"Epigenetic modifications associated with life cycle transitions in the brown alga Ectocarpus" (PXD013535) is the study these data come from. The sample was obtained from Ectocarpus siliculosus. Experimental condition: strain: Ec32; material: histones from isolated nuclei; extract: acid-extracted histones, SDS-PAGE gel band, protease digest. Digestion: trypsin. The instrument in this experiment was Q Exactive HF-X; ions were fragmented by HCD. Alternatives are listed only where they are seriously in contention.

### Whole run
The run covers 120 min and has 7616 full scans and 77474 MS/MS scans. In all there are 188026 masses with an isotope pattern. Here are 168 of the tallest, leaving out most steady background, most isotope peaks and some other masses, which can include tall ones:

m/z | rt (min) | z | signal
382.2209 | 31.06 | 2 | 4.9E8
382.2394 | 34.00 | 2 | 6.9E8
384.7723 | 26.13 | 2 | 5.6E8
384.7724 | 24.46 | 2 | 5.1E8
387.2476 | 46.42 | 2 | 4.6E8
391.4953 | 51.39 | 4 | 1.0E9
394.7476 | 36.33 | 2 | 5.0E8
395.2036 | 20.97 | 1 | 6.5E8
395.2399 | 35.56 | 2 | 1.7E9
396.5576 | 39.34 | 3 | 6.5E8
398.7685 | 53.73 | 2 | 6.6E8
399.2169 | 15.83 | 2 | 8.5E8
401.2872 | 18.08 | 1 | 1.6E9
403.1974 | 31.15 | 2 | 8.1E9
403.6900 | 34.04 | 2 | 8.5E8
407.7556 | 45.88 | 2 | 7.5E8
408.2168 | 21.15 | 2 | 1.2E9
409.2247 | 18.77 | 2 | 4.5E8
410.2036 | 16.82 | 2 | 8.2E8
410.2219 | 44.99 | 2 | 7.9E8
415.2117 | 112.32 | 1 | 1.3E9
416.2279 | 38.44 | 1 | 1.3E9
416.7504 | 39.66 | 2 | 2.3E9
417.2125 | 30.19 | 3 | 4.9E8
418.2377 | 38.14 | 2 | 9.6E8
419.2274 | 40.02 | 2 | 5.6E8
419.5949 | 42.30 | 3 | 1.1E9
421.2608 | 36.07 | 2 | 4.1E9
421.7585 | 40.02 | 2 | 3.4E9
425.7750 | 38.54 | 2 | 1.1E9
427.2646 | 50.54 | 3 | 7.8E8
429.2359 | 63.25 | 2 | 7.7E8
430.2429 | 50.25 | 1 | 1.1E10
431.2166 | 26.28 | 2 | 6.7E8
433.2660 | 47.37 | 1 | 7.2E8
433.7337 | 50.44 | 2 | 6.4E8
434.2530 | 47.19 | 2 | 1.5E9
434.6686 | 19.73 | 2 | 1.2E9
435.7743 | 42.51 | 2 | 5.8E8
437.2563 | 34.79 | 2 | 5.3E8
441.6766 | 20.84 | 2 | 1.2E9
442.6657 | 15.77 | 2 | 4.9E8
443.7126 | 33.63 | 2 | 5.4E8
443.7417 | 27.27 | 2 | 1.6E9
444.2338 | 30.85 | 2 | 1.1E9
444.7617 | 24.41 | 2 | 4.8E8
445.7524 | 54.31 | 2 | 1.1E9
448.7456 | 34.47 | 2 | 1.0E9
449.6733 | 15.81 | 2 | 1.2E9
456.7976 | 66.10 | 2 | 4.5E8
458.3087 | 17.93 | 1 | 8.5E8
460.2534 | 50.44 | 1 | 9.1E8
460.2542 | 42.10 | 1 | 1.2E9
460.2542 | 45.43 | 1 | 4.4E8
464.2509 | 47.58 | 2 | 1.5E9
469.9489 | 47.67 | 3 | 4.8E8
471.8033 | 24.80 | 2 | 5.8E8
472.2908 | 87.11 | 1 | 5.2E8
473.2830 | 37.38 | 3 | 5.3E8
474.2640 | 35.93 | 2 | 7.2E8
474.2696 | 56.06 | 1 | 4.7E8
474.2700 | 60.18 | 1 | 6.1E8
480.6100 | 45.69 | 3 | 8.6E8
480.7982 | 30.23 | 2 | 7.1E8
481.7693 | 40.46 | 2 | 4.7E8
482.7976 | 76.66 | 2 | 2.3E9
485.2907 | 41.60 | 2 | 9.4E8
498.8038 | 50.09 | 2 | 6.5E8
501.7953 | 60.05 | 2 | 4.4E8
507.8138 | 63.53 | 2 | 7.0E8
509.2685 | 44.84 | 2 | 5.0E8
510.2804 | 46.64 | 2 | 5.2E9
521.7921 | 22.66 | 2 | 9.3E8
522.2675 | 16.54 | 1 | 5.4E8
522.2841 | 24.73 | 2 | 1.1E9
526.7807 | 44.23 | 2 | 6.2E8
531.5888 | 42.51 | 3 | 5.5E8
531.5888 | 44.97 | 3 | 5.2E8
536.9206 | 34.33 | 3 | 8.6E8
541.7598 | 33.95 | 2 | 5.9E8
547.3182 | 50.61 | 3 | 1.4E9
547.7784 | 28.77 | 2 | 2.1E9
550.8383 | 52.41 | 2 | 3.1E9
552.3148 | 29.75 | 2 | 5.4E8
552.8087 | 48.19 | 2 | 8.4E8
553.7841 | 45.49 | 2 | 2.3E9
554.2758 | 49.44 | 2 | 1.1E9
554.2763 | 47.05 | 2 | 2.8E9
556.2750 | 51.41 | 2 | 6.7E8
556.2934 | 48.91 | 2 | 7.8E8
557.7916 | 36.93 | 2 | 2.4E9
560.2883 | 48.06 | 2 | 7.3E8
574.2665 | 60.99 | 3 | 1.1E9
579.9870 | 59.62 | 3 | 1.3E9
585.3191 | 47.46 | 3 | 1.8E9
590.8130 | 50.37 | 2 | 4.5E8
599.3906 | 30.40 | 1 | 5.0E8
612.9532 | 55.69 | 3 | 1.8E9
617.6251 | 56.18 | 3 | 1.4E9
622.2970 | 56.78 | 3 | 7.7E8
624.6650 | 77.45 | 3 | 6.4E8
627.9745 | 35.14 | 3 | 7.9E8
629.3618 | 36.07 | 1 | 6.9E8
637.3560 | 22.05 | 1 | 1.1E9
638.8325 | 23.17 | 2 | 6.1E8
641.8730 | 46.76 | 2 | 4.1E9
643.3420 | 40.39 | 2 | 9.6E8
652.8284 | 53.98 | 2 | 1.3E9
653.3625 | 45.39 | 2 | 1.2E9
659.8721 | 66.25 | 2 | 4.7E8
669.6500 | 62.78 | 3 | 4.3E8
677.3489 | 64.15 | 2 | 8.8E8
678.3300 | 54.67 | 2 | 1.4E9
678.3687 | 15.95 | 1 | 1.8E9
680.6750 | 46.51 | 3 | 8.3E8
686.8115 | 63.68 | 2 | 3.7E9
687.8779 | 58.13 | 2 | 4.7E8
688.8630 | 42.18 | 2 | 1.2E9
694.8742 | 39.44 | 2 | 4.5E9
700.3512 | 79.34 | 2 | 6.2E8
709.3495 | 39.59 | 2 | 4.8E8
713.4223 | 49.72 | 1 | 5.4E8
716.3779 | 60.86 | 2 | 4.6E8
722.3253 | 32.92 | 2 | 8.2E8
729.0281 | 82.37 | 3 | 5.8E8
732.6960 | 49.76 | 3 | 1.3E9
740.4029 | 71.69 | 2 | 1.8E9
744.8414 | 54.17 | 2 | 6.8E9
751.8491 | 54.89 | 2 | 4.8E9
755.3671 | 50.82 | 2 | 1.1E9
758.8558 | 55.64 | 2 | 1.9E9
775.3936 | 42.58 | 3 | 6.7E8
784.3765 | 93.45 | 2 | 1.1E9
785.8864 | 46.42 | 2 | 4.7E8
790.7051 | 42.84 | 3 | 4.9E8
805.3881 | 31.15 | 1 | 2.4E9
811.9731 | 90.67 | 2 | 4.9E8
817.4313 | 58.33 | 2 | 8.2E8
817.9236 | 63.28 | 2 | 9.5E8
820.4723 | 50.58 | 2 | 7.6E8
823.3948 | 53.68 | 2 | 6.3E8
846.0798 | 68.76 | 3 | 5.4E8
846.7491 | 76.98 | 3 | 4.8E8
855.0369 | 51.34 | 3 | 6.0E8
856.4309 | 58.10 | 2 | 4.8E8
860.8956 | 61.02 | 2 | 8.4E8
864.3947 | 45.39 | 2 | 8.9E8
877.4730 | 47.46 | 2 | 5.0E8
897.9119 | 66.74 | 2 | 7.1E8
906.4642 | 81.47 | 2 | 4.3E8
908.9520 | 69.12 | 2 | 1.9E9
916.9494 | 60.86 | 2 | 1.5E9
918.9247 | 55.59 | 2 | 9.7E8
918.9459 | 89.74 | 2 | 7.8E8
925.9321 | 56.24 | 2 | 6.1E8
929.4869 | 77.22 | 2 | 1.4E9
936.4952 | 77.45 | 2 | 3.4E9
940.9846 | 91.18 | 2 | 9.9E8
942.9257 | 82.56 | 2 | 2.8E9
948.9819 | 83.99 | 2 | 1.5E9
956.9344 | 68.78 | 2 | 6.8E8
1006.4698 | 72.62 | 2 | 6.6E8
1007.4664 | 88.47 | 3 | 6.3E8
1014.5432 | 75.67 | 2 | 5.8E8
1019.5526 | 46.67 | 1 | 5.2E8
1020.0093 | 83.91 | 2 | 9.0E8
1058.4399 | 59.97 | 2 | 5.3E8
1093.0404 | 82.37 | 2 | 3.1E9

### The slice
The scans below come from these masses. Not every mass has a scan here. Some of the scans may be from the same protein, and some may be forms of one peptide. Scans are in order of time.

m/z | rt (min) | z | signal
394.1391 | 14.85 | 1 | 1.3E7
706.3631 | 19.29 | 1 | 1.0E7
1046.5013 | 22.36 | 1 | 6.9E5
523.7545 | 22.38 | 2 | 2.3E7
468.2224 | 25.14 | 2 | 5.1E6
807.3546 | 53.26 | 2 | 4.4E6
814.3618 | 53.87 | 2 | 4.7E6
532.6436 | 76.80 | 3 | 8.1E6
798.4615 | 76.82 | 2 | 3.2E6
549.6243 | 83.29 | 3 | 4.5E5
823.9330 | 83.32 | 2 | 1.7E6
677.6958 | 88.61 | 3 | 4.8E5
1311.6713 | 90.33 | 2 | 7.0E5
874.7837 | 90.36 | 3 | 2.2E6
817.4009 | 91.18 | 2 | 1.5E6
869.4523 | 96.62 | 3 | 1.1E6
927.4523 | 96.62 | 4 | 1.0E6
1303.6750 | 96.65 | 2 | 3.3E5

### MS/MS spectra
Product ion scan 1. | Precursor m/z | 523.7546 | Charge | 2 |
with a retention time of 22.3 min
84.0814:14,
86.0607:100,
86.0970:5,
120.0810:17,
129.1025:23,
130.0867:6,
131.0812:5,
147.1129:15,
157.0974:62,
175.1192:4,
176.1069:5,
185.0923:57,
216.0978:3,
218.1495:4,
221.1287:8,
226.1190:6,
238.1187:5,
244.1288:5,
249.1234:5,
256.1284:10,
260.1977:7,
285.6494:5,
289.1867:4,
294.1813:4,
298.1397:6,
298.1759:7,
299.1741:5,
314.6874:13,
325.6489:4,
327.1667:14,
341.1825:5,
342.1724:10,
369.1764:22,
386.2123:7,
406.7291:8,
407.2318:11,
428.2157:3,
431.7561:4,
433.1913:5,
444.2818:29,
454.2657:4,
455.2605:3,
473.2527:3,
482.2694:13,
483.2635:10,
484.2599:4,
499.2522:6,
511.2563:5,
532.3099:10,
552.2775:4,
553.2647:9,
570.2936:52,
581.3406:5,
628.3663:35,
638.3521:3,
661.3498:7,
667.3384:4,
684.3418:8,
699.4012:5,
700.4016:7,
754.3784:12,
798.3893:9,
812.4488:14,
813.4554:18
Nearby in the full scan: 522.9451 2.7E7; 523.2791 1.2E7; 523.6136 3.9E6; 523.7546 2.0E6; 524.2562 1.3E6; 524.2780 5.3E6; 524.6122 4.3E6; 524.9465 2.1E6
Assignments:
175.12  y1
386.21  y3
473.25  y4
570.29  y5
285.65  y5++
684.34  y6
798.39  y7
249.12  b2
553.26  y5-NH3
221.13  a2
120.08  imm F
Sequence: FTNNPSPNR (99%)

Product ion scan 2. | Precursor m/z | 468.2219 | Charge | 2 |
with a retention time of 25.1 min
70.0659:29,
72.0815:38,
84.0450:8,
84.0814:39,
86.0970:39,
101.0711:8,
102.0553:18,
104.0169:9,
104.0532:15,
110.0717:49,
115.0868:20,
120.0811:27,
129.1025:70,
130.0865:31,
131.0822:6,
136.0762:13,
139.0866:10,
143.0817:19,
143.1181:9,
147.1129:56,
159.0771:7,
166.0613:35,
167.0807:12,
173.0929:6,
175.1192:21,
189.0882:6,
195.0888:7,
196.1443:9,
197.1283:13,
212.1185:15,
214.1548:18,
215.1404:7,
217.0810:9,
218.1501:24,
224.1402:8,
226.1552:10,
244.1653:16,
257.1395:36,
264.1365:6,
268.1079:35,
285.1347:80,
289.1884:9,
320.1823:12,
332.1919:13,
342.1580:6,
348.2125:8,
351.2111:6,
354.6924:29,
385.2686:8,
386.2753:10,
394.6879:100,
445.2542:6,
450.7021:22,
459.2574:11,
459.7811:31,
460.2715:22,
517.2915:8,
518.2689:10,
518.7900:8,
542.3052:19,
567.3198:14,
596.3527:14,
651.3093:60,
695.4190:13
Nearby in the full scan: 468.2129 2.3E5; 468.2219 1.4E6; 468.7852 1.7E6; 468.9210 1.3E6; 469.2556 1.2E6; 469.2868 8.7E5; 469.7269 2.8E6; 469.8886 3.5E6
Assignments:
147.11  y1
218.15  y2
332.19  y3
651.31  y6
394.69  y7++
285.13  b2
342.16  b3
129.10  y1-H2O
130.09  y1-NH3
257.14  a2
84.08  imm K-NH3
110.07  imm H
120.08  imm F
Sequence: FHGFDNAK (99%)

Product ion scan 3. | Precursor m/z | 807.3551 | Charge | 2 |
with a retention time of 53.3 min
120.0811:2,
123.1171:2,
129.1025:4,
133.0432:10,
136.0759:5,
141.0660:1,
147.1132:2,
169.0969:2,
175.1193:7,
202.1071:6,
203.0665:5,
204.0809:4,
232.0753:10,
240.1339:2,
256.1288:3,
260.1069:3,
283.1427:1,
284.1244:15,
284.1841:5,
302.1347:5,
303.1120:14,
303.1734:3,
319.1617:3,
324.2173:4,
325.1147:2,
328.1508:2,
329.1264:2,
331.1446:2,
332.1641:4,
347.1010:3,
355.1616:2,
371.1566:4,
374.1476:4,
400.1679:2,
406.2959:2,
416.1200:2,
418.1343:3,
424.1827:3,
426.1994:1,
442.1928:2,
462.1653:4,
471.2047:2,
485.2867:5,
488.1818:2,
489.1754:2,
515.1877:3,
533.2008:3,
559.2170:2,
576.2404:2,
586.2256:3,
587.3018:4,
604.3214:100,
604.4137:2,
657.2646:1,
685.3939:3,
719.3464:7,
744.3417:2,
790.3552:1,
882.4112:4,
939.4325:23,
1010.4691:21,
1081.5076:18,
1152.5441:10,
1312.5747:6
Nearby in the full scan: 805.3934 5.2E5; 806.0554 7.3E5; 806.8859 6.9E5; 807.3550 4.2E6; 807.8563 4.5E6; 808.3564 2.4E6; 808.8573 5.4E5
Assignments:
175.12  y1
604.32  y5
719.35  y6
882.41  y7
939.43  y8
1010.47  y9
1081.51  y10
1152.54  y11
1312.57  y12
203.07  b2
302.13  b3
462.17  b4
533.20  b5
284.12  b3-H2O
515.19  b5-H2O
586.23  b6-H2O
657.26  b7-H2O
204.08  int. C(+57.02)A-CO
232.08  int. C(+57.02)A
260.11  int. VC(+57.02)
303.11  int. C(+57.02)AA
331.14  int. VC(+57.02)A
374.15  int. C(+57.02)AAA
120.08  imm F
133.04  imm C(cam)
136.08  imm Y
Sequence: DSVC(+57.02)AAAGYDPGFQR (99%)

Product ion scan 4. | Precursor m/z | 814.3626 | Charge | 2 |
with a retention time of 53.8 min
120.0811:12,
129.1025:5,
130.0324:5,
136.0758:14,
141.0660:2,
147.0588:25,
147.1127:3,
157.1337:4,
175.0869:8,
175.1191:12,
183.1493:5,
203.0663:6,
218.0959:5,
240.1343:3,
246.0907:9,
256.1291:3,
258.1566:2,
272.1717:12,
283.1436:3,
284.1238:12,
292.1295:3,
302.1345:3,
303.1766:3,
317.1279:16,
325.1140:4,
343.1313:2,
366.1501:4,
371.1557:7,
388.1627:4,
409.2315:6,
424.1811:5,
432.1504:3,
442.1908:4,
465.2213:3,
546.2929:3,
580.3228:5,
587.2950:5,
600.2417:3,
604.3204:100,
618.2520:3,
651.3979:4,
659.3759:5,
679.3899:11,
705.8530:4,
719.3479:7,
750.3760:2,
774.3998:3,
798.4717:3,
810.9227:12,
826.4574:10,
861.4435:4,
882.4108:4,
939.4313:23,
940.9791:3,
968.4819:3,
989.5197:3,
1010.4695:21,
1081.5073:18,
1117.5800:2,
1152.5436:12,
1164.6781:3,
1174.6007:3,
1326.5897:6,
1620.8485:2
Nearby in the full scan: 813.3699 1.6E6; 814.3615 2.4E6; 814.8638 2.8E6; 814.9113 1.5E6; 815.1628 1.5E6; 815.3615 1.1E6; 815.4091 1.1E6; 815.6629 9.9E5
Against scan 3, the neutral mass is about 14.02 Da heavier. The peaks in common include scan 3's y1, y5, y6, y7, y8, y9, y10 and y11. Moved by the same mass: scan 3's y12 to 1326.59.
Assignments:
175.12  y1
303.18  y2
604.32  y5
719.35  y6
882.41  y7
939.43  y8
1010.47  y9
1081.51  y10
1152.54  y11
1326.59  y12
203.07  b2
302.13  b3
618.25  b6
587.30  y5-NH3
284.12  b3-H2O
600.24  b6-H2O
218.10  int. C(+71.04)A-CO
246.09  int. C(+71.04)A
292.13  int. AGY
317.13  int. C(+71.04)AA
388.16  int. C(+71.04)AAA
120.08  imm F
136.08  imm Y
Sequence: DSVC(+71.04)AAAGYDPGFQR (90%)

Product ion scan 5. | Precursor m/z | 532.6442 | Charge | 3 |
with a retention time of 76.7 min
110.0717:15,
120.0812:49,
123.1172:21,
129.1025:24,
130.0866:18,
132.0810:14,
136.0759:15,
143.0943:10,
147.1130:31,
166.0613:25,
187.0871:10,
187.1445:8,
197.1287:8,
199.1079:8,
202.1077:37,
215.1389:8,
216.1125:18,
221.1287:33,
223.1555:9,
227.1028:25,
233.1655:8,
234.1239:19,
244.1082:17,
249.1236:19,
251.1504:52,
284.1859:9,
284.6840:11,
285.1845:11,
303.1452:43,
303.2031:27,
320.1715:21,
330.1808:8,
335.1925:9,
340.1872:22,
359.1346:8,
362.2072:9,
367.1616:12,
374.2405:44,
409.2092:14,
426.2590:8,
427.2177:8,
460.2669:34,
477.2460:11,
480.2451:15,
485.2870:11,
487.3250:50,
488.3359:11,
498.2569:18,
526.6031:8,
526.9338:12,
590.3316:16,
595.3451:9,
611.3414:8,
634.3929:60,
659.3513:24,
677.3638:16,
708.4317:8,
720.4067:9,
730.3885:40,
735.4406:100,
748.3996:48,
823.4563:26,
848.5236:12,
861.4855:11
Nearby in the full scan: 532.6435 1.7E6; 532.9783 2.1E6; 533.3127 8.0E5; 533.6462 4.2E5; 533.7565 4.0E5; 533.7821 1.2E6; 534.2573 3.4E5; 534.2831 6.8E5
Assignments:
147.11  y1
303.20  y3
374.24  y4
487.33  y5
634.39  y6
735.44  y7
848.52  y8
251.15  b2
477.25  b4
590.33  b5
677.36  b6
748.40  b7
861.49  b8
129.10  y1-H2O
130.09  y1-NH3
659.35  b6-H2O
330.18  b6-H2O++
730.39  b7-H2O
223.16  a2
720.41  a7
187.14  int. IT-CO
197.13  int. IT-H2O
199.11  int. PE-CO
215.14  int. IT
221.13  int. TF-CO
227.10  int. PE
249.12  int. TF
340.19  int. PEL
362.21  int. ITF
427.22  int. PELS
498.26  int. PELSA
611.34  int. PELSAI
110.07  imm H
120.08  imm F
Sequence: IHPELSAITFLAGVK (99%)

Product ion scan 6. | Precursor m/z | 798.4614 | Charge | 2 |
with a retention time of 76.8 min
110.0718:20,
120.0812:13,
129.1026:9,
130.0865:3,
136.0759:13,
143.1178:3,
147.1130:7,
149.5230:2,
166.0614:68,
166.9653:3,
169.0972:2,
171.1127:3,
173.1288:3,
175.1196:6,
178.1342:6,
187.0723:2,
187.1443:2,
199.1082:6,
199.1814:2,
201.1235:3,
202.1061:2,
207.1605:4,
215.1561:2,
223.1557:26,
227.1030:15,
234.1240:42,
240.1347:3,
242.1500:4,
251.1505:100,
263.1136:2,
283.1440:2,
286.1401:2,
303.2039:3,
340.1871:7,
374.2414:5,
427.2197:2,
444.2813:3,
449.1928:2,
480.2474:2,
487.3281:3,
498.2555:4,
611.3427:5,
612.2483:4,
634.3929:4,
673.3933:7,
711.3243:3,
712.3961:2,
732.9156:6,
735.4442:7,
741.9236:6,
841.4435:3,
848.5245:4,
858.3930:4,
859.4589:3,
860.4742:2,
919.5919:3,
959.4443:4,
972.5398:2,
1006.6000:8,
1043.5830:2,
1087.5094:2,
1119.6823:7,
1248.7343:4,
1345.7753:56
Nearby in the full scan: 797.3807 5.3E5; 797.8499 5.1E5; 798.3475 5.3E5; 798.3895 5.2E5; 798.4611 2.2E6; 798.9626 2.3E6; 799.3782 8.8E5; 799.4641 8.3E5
The same neutral mass as scan 5, at another charge and at about the same time. The peaks in common include that scan's b2, y1, y3, y4, y5, y6, y7 and y8.
Assignments:
147.11  y1
303.20  y3
374.24  y4
487.33  y5
634.39  y6
735.44  y7
848.52  y8
1006.60  y10
1119.68  y11
1248.73  y12
1345.78  y13
673.39  y13++
741.92  y14++
251.15  b2
129.10  y1-H2O
130.09  y1-NH3
732.92  y14-H2O++
223.16  a2
173.13  int. LS-CO
199.11  int. PE-CO
201.12  int. LS
227.10  int. PE
242.15  int. LAG
340.19  int. PEL
427.22  int. PELS
498.26  int. PELSA
611.34  int. PELSAI
110.07  imm H
120.08  imm F
Sequence: IHPELSAITFLAGVK (99%)

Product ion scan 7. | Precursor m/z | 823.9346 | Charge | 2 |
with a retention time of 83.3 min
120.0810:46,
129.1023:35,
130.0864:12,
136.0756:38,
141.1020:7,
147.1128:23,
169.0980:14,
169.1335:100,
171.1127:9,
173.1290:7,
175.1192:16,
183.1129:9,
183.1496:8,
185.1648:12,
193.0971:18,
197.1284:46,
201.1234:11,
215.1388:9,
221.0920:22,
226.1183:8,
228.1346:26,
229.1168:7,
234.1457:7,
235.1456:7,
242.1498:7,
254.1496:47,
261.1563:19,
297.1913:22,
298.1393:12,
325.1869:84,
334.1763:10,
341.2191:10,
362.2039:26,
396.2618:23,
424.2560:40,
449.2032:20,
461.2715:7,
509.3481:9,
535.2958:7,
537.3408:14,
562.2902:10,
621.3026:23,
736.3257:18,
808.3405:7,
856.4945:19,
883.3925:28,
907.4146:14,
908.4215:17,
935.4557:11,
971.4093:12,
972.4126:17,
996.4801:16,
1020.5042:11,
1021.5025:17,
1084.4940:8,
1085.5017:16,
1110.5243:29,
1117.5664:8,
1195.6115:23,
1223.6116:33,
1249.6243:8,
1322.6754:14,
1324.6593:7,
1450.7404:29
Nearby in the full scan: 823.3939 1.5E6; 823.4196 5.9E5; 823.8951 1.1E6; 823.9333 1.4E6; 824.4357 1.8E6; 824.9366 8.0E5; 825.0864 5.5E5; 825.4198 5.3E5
Assignments:
147.11  y1
261.16  y2
362.20  y3
461.27  y4
621.30  y5
736.33  y6
883.39  y7
996.48  y8
1110.52  y9
1223.61  y10
1322.68  y11
1450.74  y13
197.13  b2
254.15  b3
325.19  b4
424.26  b5
537.34  b6
129.10  y1-H2O
130.09  y1-NH3
169.13  a2
297.19  a4
396.26  a5
509.35  a6
171.11  int. AV
173.13  int. VT-CO
183.11  int. VT-H2O
201.12  int. VT
228.13  int. LN
341.22  int. LNL
120.08  imm F
Sequence: PVGAVLNLFDC(+57.02)VTNK (99%)

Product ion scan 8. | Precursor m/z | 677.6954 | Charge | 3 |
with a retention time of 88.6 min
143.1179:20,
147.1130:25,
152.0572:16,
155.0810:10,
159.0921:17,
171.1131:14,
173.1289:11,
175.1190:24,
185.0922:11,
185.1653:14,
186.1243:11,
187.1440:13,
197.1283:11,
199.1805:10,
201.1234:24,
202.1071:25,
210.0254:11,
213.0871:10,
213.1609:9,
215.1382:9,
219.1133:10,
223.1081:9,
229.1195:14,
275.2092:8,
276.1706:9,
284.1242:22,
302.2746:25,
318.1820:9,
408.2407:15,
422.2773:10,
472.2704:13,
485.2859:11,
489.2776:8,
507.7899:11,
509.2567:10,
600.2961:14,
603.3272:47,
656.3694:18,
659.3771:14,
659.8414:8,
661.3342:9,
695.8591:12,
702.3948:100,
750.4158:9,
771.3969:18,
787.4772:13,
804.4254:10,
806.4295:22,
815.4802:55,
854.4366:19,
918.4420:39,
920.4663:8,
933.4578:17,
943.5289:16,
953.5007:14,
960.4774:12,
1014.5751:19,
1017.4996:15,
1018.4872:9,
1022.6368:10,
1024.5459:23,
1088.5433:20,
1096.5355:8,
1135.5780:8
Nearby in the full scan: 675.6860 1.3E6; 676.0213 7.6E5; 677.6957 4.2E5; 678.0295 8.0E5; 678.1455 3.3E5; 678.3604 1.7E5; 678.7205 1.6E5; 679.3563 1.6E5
Assignments:
147.11  y1
275.21  y2
422.28  y3
656.37  y5
771.40  y6
918.44  y7
1017.50  y8
509.26  y8++
1088.54  y9
603.33  b5
702.39  b6
815.48  b7
408.24  b7++
943.53  b8
472.27  b8++
1014.58  b9
507.79  b9++
854.44  y7-CH4SO
1024.55  y9-CH4SO
600.30  y10-NH3++
787.48  a7
143.12  int. AV-CO
171.11  int. AV
185.17  int. VI-CO
213.16  int. VI
219.11  int. FA
276.17  int. FK
Sequence: IRFADVIQAVM(+15.99)DYAFKK (99%)

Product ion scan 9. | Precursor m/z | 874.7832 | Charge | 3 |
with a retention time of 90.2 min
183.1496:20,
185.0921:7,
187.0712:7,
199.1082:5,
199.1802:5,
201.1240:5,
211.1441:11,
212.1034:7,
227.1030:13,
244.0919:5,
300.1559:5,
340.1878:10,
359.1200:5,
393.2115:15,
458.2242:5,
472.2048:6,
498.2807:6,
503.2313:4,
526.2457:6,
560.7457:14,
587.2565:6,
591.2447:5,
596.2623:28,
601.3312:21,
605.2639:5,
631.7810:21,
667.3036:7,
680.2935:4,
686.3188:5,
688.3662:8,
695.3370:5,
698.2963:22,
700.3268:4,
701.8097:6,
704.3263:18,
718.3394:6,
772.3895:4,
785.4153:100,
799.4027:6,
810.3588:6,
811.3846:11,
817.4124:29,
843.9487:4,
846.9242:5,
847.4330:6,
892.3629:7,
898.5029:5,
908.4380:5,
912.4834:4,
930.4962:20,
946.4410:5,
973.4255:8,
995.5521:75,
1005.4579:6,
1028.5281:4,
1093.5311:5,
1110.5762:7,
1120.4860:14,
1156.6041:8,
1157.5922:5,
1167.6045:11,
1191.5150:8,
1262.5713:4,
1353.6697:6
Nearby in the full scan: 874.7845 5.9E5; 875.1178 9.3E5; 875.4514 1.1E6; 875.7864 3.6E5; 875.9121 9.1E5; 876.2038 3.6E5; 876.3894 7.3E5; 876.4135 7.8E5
Assignments:
601.33  y5
688.37  y6
785.42  y7
393.21  y7++
898.50  y8
995.55  y9
498.28  y9++
1110.58  y10
1167.60  y11
1353.67  y13
846.92  y16++
718.34  b7
817.41  b8
930.50  b9
1156.60  b11
700.33  b7-H2O
799.40  b8-H2O
912.48  b9-H2O
199.18  a2
183.15  int. LP-CO
185.09  int. PS
187.07  int. GE
199.11  int. PE-CO
201.12  int. SL
211.14  int. LP
227.10  int. PE
244.09  int. GEG
300.16  int. ELG
340.19  int. LPE
359.12  int. GEGD
847.43  y16++ 13C
Sequence: IIGDTM(+15.99)AVLPELGEGDPLPSPESLR (99%)

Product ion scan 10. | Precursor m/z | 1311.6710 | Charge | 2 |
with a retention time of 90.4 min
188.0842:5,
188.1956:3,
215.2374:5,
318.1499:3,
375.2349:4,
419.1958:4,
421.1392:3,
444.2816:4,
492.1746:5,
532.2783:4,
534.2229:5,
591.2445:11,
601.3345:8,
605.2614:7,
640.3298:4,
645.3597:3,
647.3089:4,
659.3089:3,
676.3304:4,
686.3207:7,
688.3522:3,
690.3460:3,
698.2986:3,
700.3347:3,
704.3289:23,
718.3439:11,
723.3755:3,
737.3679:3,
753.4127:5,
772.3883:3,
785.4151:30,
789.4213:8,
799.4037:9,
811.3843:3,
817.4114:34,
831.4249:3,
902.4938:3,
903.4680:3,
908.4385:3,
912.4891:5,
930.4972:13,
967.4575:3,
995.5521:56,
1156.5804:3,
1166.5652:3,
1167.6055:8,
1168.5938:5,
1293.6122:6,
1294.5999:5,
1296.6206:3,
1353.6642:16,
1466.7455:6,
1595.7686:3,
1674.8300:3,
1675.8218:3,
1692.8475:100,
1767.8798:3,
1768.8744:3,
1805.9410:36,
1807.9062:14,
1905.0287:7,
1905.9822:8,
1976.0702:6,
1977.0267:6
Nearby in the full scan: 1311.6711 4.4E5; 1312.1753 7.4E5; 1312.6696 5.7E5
Same neutral mass as scan 9, at another charge and at about the same time. Recurring here: scan 9's b9, b11, y5, y6, y7, y9, y11 and y13.
Assignments:
375.23  y3
601.33  y5
688.35  y6
785.42  y7
995.55  y9
1167.61  y11
1353.66  y13
1466.75  y14
1595.77  y15
1692.85  y16
1805.94  y17
903.47  y17++
647.31  b6
718.34  b7
817.41  b8
930.50  b9
1156.58  b11
1674.83  y16-H2O
1675.82  y16-NH3
700.33  b7-H2O
753.41  b8-CH4SO
799.40  b8-H2O
912.49  b9-H2O
690.35  a7
789.42  a8
318.15  int. M(+15.99)AV
419.20  int. TM(+15.99)AV
421.14  int. GDTM(+15.99)
Sequence: IIGDTM(+15.99)AVLPELGEGDPLPSPESLR (99%)

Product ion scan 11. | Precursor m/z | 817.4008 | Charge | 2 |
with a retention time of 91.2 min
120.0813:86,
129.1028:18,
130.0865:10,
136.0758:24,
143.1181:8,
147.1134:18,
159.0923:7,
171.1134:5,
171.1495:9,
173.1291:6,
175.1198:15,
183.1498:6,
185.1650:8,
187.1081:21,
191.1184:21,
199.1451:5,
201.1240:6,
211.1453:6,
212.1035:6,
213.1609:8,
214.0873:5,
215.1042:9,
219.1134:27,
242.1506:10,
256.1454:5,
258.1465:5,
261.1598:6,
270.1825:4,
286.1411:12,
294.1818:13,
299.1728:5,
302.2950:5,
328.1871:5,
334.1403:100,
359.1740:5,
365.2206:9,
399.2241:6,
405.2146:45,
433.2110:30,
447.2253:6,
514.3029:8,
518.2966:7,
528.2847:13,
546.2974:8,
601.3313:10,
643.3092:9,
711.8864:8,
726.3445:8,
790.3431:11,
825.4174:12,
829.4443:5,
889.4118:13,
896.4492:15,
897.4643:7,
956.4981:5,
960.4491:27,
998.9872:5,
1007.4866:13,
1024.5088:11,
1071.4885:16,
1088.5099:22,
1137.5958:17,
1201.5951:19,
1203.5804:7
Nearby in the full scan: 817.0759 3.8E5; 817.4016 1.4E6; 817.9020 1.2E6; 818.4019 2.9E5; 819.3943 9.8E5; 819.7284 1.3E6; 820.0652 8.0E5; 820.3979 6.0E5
Assignments:
147.11  y1
294.18  y2
365.22  y3
528.28  y4
643.31  y5
790.34  y6
889.41  y7
960.45  y8
1088.51  y9
1201.60  y10
219.11  b2
334.14  b3
433.21  b4
546.30  b5
129.10  y1-H2O
130.09  y1-NH3
726.34  y6-CH4SO
825.42  y7-CH4SO
896.45  y8-CH4SO
1024.51  y9-CH4SO
1071.49  y9-NH3
1137.60  y10-CH4SO
191.12  a2
405.21  a4
518.30  a5
143.12  int. AV-CO
171.11  int. AV
185.17  int. VI-CO
187.11  int. DV-CO
213.16  int. VI
215.10  int. DV
242.15  int. IQ
286.14  int. ADV
299.17  int. QAV
328.19  int. DVI
399.22  int. ADVI
120.08  imm F
136.08  imm Y
Sequence: FADVIQAVM(+15.99)DYAFK (99%)

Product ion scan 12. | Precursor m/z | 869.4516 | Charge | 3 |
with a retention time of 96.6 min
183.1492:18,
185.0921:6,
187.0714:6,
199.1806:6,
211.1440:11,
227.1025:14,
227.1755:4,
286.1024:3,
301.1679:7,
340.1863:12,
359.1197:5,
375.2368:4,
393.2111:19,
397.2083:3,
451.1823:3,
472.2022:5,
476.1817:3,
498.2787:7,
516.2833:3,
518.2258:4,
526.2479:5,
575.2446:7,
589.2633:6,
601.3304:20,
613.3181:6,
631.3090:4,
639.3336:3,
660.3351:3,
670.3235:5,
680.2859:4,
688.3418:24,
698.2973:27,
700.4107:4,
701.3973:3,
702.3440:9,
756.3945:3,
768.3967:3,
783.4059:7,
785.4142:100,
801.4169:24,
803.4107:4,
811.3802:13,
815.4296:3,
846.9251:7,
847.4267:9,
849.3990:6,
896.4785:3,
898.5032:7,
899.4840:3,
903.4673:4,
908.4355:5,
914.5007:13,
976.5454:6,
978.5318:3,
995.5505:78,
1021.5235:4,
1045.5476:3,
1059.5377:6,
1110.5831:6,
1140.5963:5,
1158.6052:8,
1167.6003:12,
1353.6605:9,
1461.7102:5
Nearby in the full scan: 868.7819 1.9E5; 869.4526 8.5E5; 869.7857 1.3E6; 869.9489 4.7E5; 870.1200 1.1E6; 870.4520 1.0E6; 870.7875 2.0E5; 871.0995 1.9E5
Relative to scan 10, this peptide measures about 15.99 Da lighter. Shared peaks include scan 10's y3, y5, y7, y9, y11, y13 and y17++. Moved by the same mass: scan 10's b6 to 631.31, b7 to 702.34, b8 to 801.42, b9 to 914.50, b11 to 1140.60.
Assignments:
375.24  y3
601.33  y5
301.17  y5++
785.41  y7
393.21  y7++
898.50  y8
995.55  y9
498.28  y9++
1110.58  y10
1167.60  y11
1353.66  y13
846.93  y16++
903.47  y17++
227.18  b2
631.31  b6
702.34  b7
801.42  b8
914.50  b9
1140.60  b11
978.53  y9-NH3
783.41  b8-H2O
199.18  a2
183.15  int. LP-CO
185.09  int. PS
187.07  int. GE
211.14  int. LP
227.10  int. PE
340.19  int. LPE
359.12  int. GEGD
397.21  int. PELG
526.25  int. PELGE
847.43  y16++ 13C
Sequence: IIGDTMAVLPELGEGDPLPSPESLR (99%)

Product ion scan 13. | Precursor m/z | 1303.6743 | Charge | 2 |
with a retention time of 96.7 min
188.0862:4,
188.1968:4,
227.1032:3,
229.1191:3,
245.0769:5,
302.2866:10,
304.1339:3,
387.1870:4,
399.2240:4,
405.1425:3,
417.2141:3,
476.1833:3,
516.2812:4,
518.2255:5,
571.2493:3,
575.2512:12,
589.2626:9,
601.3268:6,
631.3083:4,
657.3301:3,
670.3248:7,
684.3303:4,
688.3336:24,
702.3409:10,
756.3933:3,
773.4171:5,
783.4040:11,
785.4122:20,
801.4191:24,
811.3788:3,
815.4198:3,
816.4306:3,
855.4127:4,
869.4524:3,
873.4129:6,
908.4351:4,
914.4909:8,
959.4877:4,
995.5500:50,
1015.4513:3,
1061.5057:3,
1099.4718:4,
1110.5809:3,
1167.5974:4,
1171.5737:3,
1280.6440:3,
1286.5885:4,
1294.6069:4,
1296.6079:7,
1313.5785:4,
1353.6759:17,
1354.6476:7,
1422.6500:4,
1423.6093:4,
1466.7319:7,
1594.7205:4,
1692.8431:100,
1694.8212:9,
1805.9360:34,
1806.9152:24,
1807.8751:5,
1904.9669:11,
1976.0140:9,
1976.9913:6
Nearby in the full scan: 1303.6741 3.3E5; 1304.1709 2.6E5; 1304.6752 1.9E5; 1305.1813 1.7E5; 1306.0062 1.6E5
Same neutral mass as scan 12, at another charge and at about the same time. Shared peaks include that scan's b8, b9, y5, y7, y9, y10, y11 and y13.
Assignments:
601.33  y5
785.41  y7
995.55  y9
1110.58  y10
1167.60  y11
1353.68  y13
1466.73  y14
1692.84  y16
1805.94  y17
1904.97  y18
1976.01  y19
399.22  b4
631.31  b6
702.34  b7
801.42  b8
914.49  b9
684.33  b7-H2O
783.40  b8-H2O
773.42  a8
227.10  int. PE
304.13  int. TMA
387.19  int. IGDT
405.14  int. GDTM
Sequence: IIGDTMAVLPELGEGDPLPSPESLR (99%)

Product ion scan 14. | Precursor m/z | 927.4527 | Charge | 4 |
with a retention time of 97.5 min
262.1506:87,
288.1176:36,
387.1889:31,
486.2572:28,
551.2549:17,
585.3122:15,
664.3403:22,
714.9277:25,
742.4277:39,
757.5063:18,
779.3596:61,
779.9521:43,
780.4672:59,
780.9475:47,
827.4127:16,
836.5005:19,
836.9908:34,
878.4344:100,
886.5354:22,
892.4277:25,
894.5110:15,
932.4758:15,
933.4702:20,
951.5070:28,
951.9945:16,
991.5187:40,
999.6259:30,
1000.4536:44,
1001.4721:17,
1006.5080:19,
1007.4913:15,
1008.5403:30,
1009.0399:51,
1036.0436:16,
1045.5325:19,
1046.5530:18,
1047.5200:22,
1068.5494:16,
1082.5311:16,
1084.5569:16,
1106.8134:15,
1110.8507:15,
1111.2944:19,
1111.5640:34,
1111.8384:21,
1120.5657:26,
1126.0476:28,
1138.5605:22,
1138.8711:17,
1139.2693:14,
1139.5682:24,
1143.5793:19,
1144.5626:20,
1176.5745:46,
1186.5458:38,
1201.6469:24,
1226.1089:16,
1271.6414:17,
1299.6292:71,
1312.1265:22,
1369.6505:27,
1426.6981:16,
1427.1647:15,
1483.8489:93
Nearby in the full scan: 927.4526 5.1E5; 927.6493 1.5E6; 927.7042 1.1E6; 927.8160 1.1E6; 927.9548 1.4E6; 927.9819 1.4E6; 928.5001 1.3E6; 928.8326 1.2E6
Assignments: none made
Sequence: unknown

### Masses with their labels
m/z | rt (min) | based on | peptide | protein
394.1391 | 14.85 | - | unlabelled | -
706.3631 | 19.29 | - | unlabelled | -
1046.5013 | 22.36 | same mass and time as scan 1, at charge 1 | FTNNPSPNR | Uncharacterized protein (D7FMJ9)
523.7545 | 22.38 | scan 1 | FTNNPSPNR | Uncharacterized protein (D7FMJ9)
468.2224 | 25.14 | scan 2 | FHGFDNAK | Phosphoinositide phospholipase C (D8LB03)
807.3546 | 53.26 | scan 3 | DSVC(+57.02)AAAGYDPGFQR | Uncharacterized protein (D7FMJ9)
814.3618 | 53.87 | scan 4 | DSVC(+71.04)AAAGYDPGFQR | Uncharacterized protein (D7FMJ9)
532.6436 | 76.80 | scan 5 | IHPELSAITFLAGVK | Phosphoinositide phospholipase C (D8LB03)
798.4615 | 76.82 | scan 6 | IHPELSAITFLAGVK | Phosphoinositide phospholipase C (D8LB03)
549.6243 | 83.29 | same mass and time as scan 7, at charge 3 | PVGAVLNLFDC(+57.02)VTNK | Uncharacterized protein (D7FMJ9)
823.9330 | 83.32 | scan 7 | PVGAVLNLFDC(+57.02)VTNK | Uncharacterized protein (D7FMJ9)
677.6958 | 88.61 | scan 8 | IRFADVIQAVM(+15.99)DYAFKK | Phosphoinositide phospholipase C (D8LB03)
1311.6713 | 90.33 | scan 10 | IIGDTM(+15.99)AVLPELGEGDPLPSPESLR | Phosphoinositide phospholipase C (D8LB03)
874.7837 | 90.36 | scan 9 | IIGDTM(+15.99)AVLPELGEGDPLPSPESLR | Phosphoinositide phospholipase C (D8LB03)
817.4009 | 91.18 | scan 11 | FADVIQAVM(+15.99)DYAFK | Phosphoinositide phospholipase C (D8LB03)
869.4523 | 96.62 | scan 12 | IIGDTMAVLPELGEGDPLPSPESLR | Phosphoinositide phospholipase C (D8LB03)
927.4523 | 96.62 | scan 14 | unlabelled | -
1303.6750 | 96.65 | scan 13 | IIGDTMAVLPELGEGDPLPSPESLR | Phosphoinositide phospholipase C (D8LB03)

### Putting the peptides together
- Scans 1, 3, 4 and 7: 3 peptides of Uncharacterized protein (Esi_0017_0063, D7FMJ9). These scans cover residues 70-99 and 132-140 of its 221 residues.
- Scans 2, 5, 6, 8, 9, 10, 11, 12 and 13: 5 peptides of Phosphoinositide phospholipase C (Esi_0000_0131, D8LB03). These scans cover residues 388-404, 432-456 and 628-650 of its 664 residues.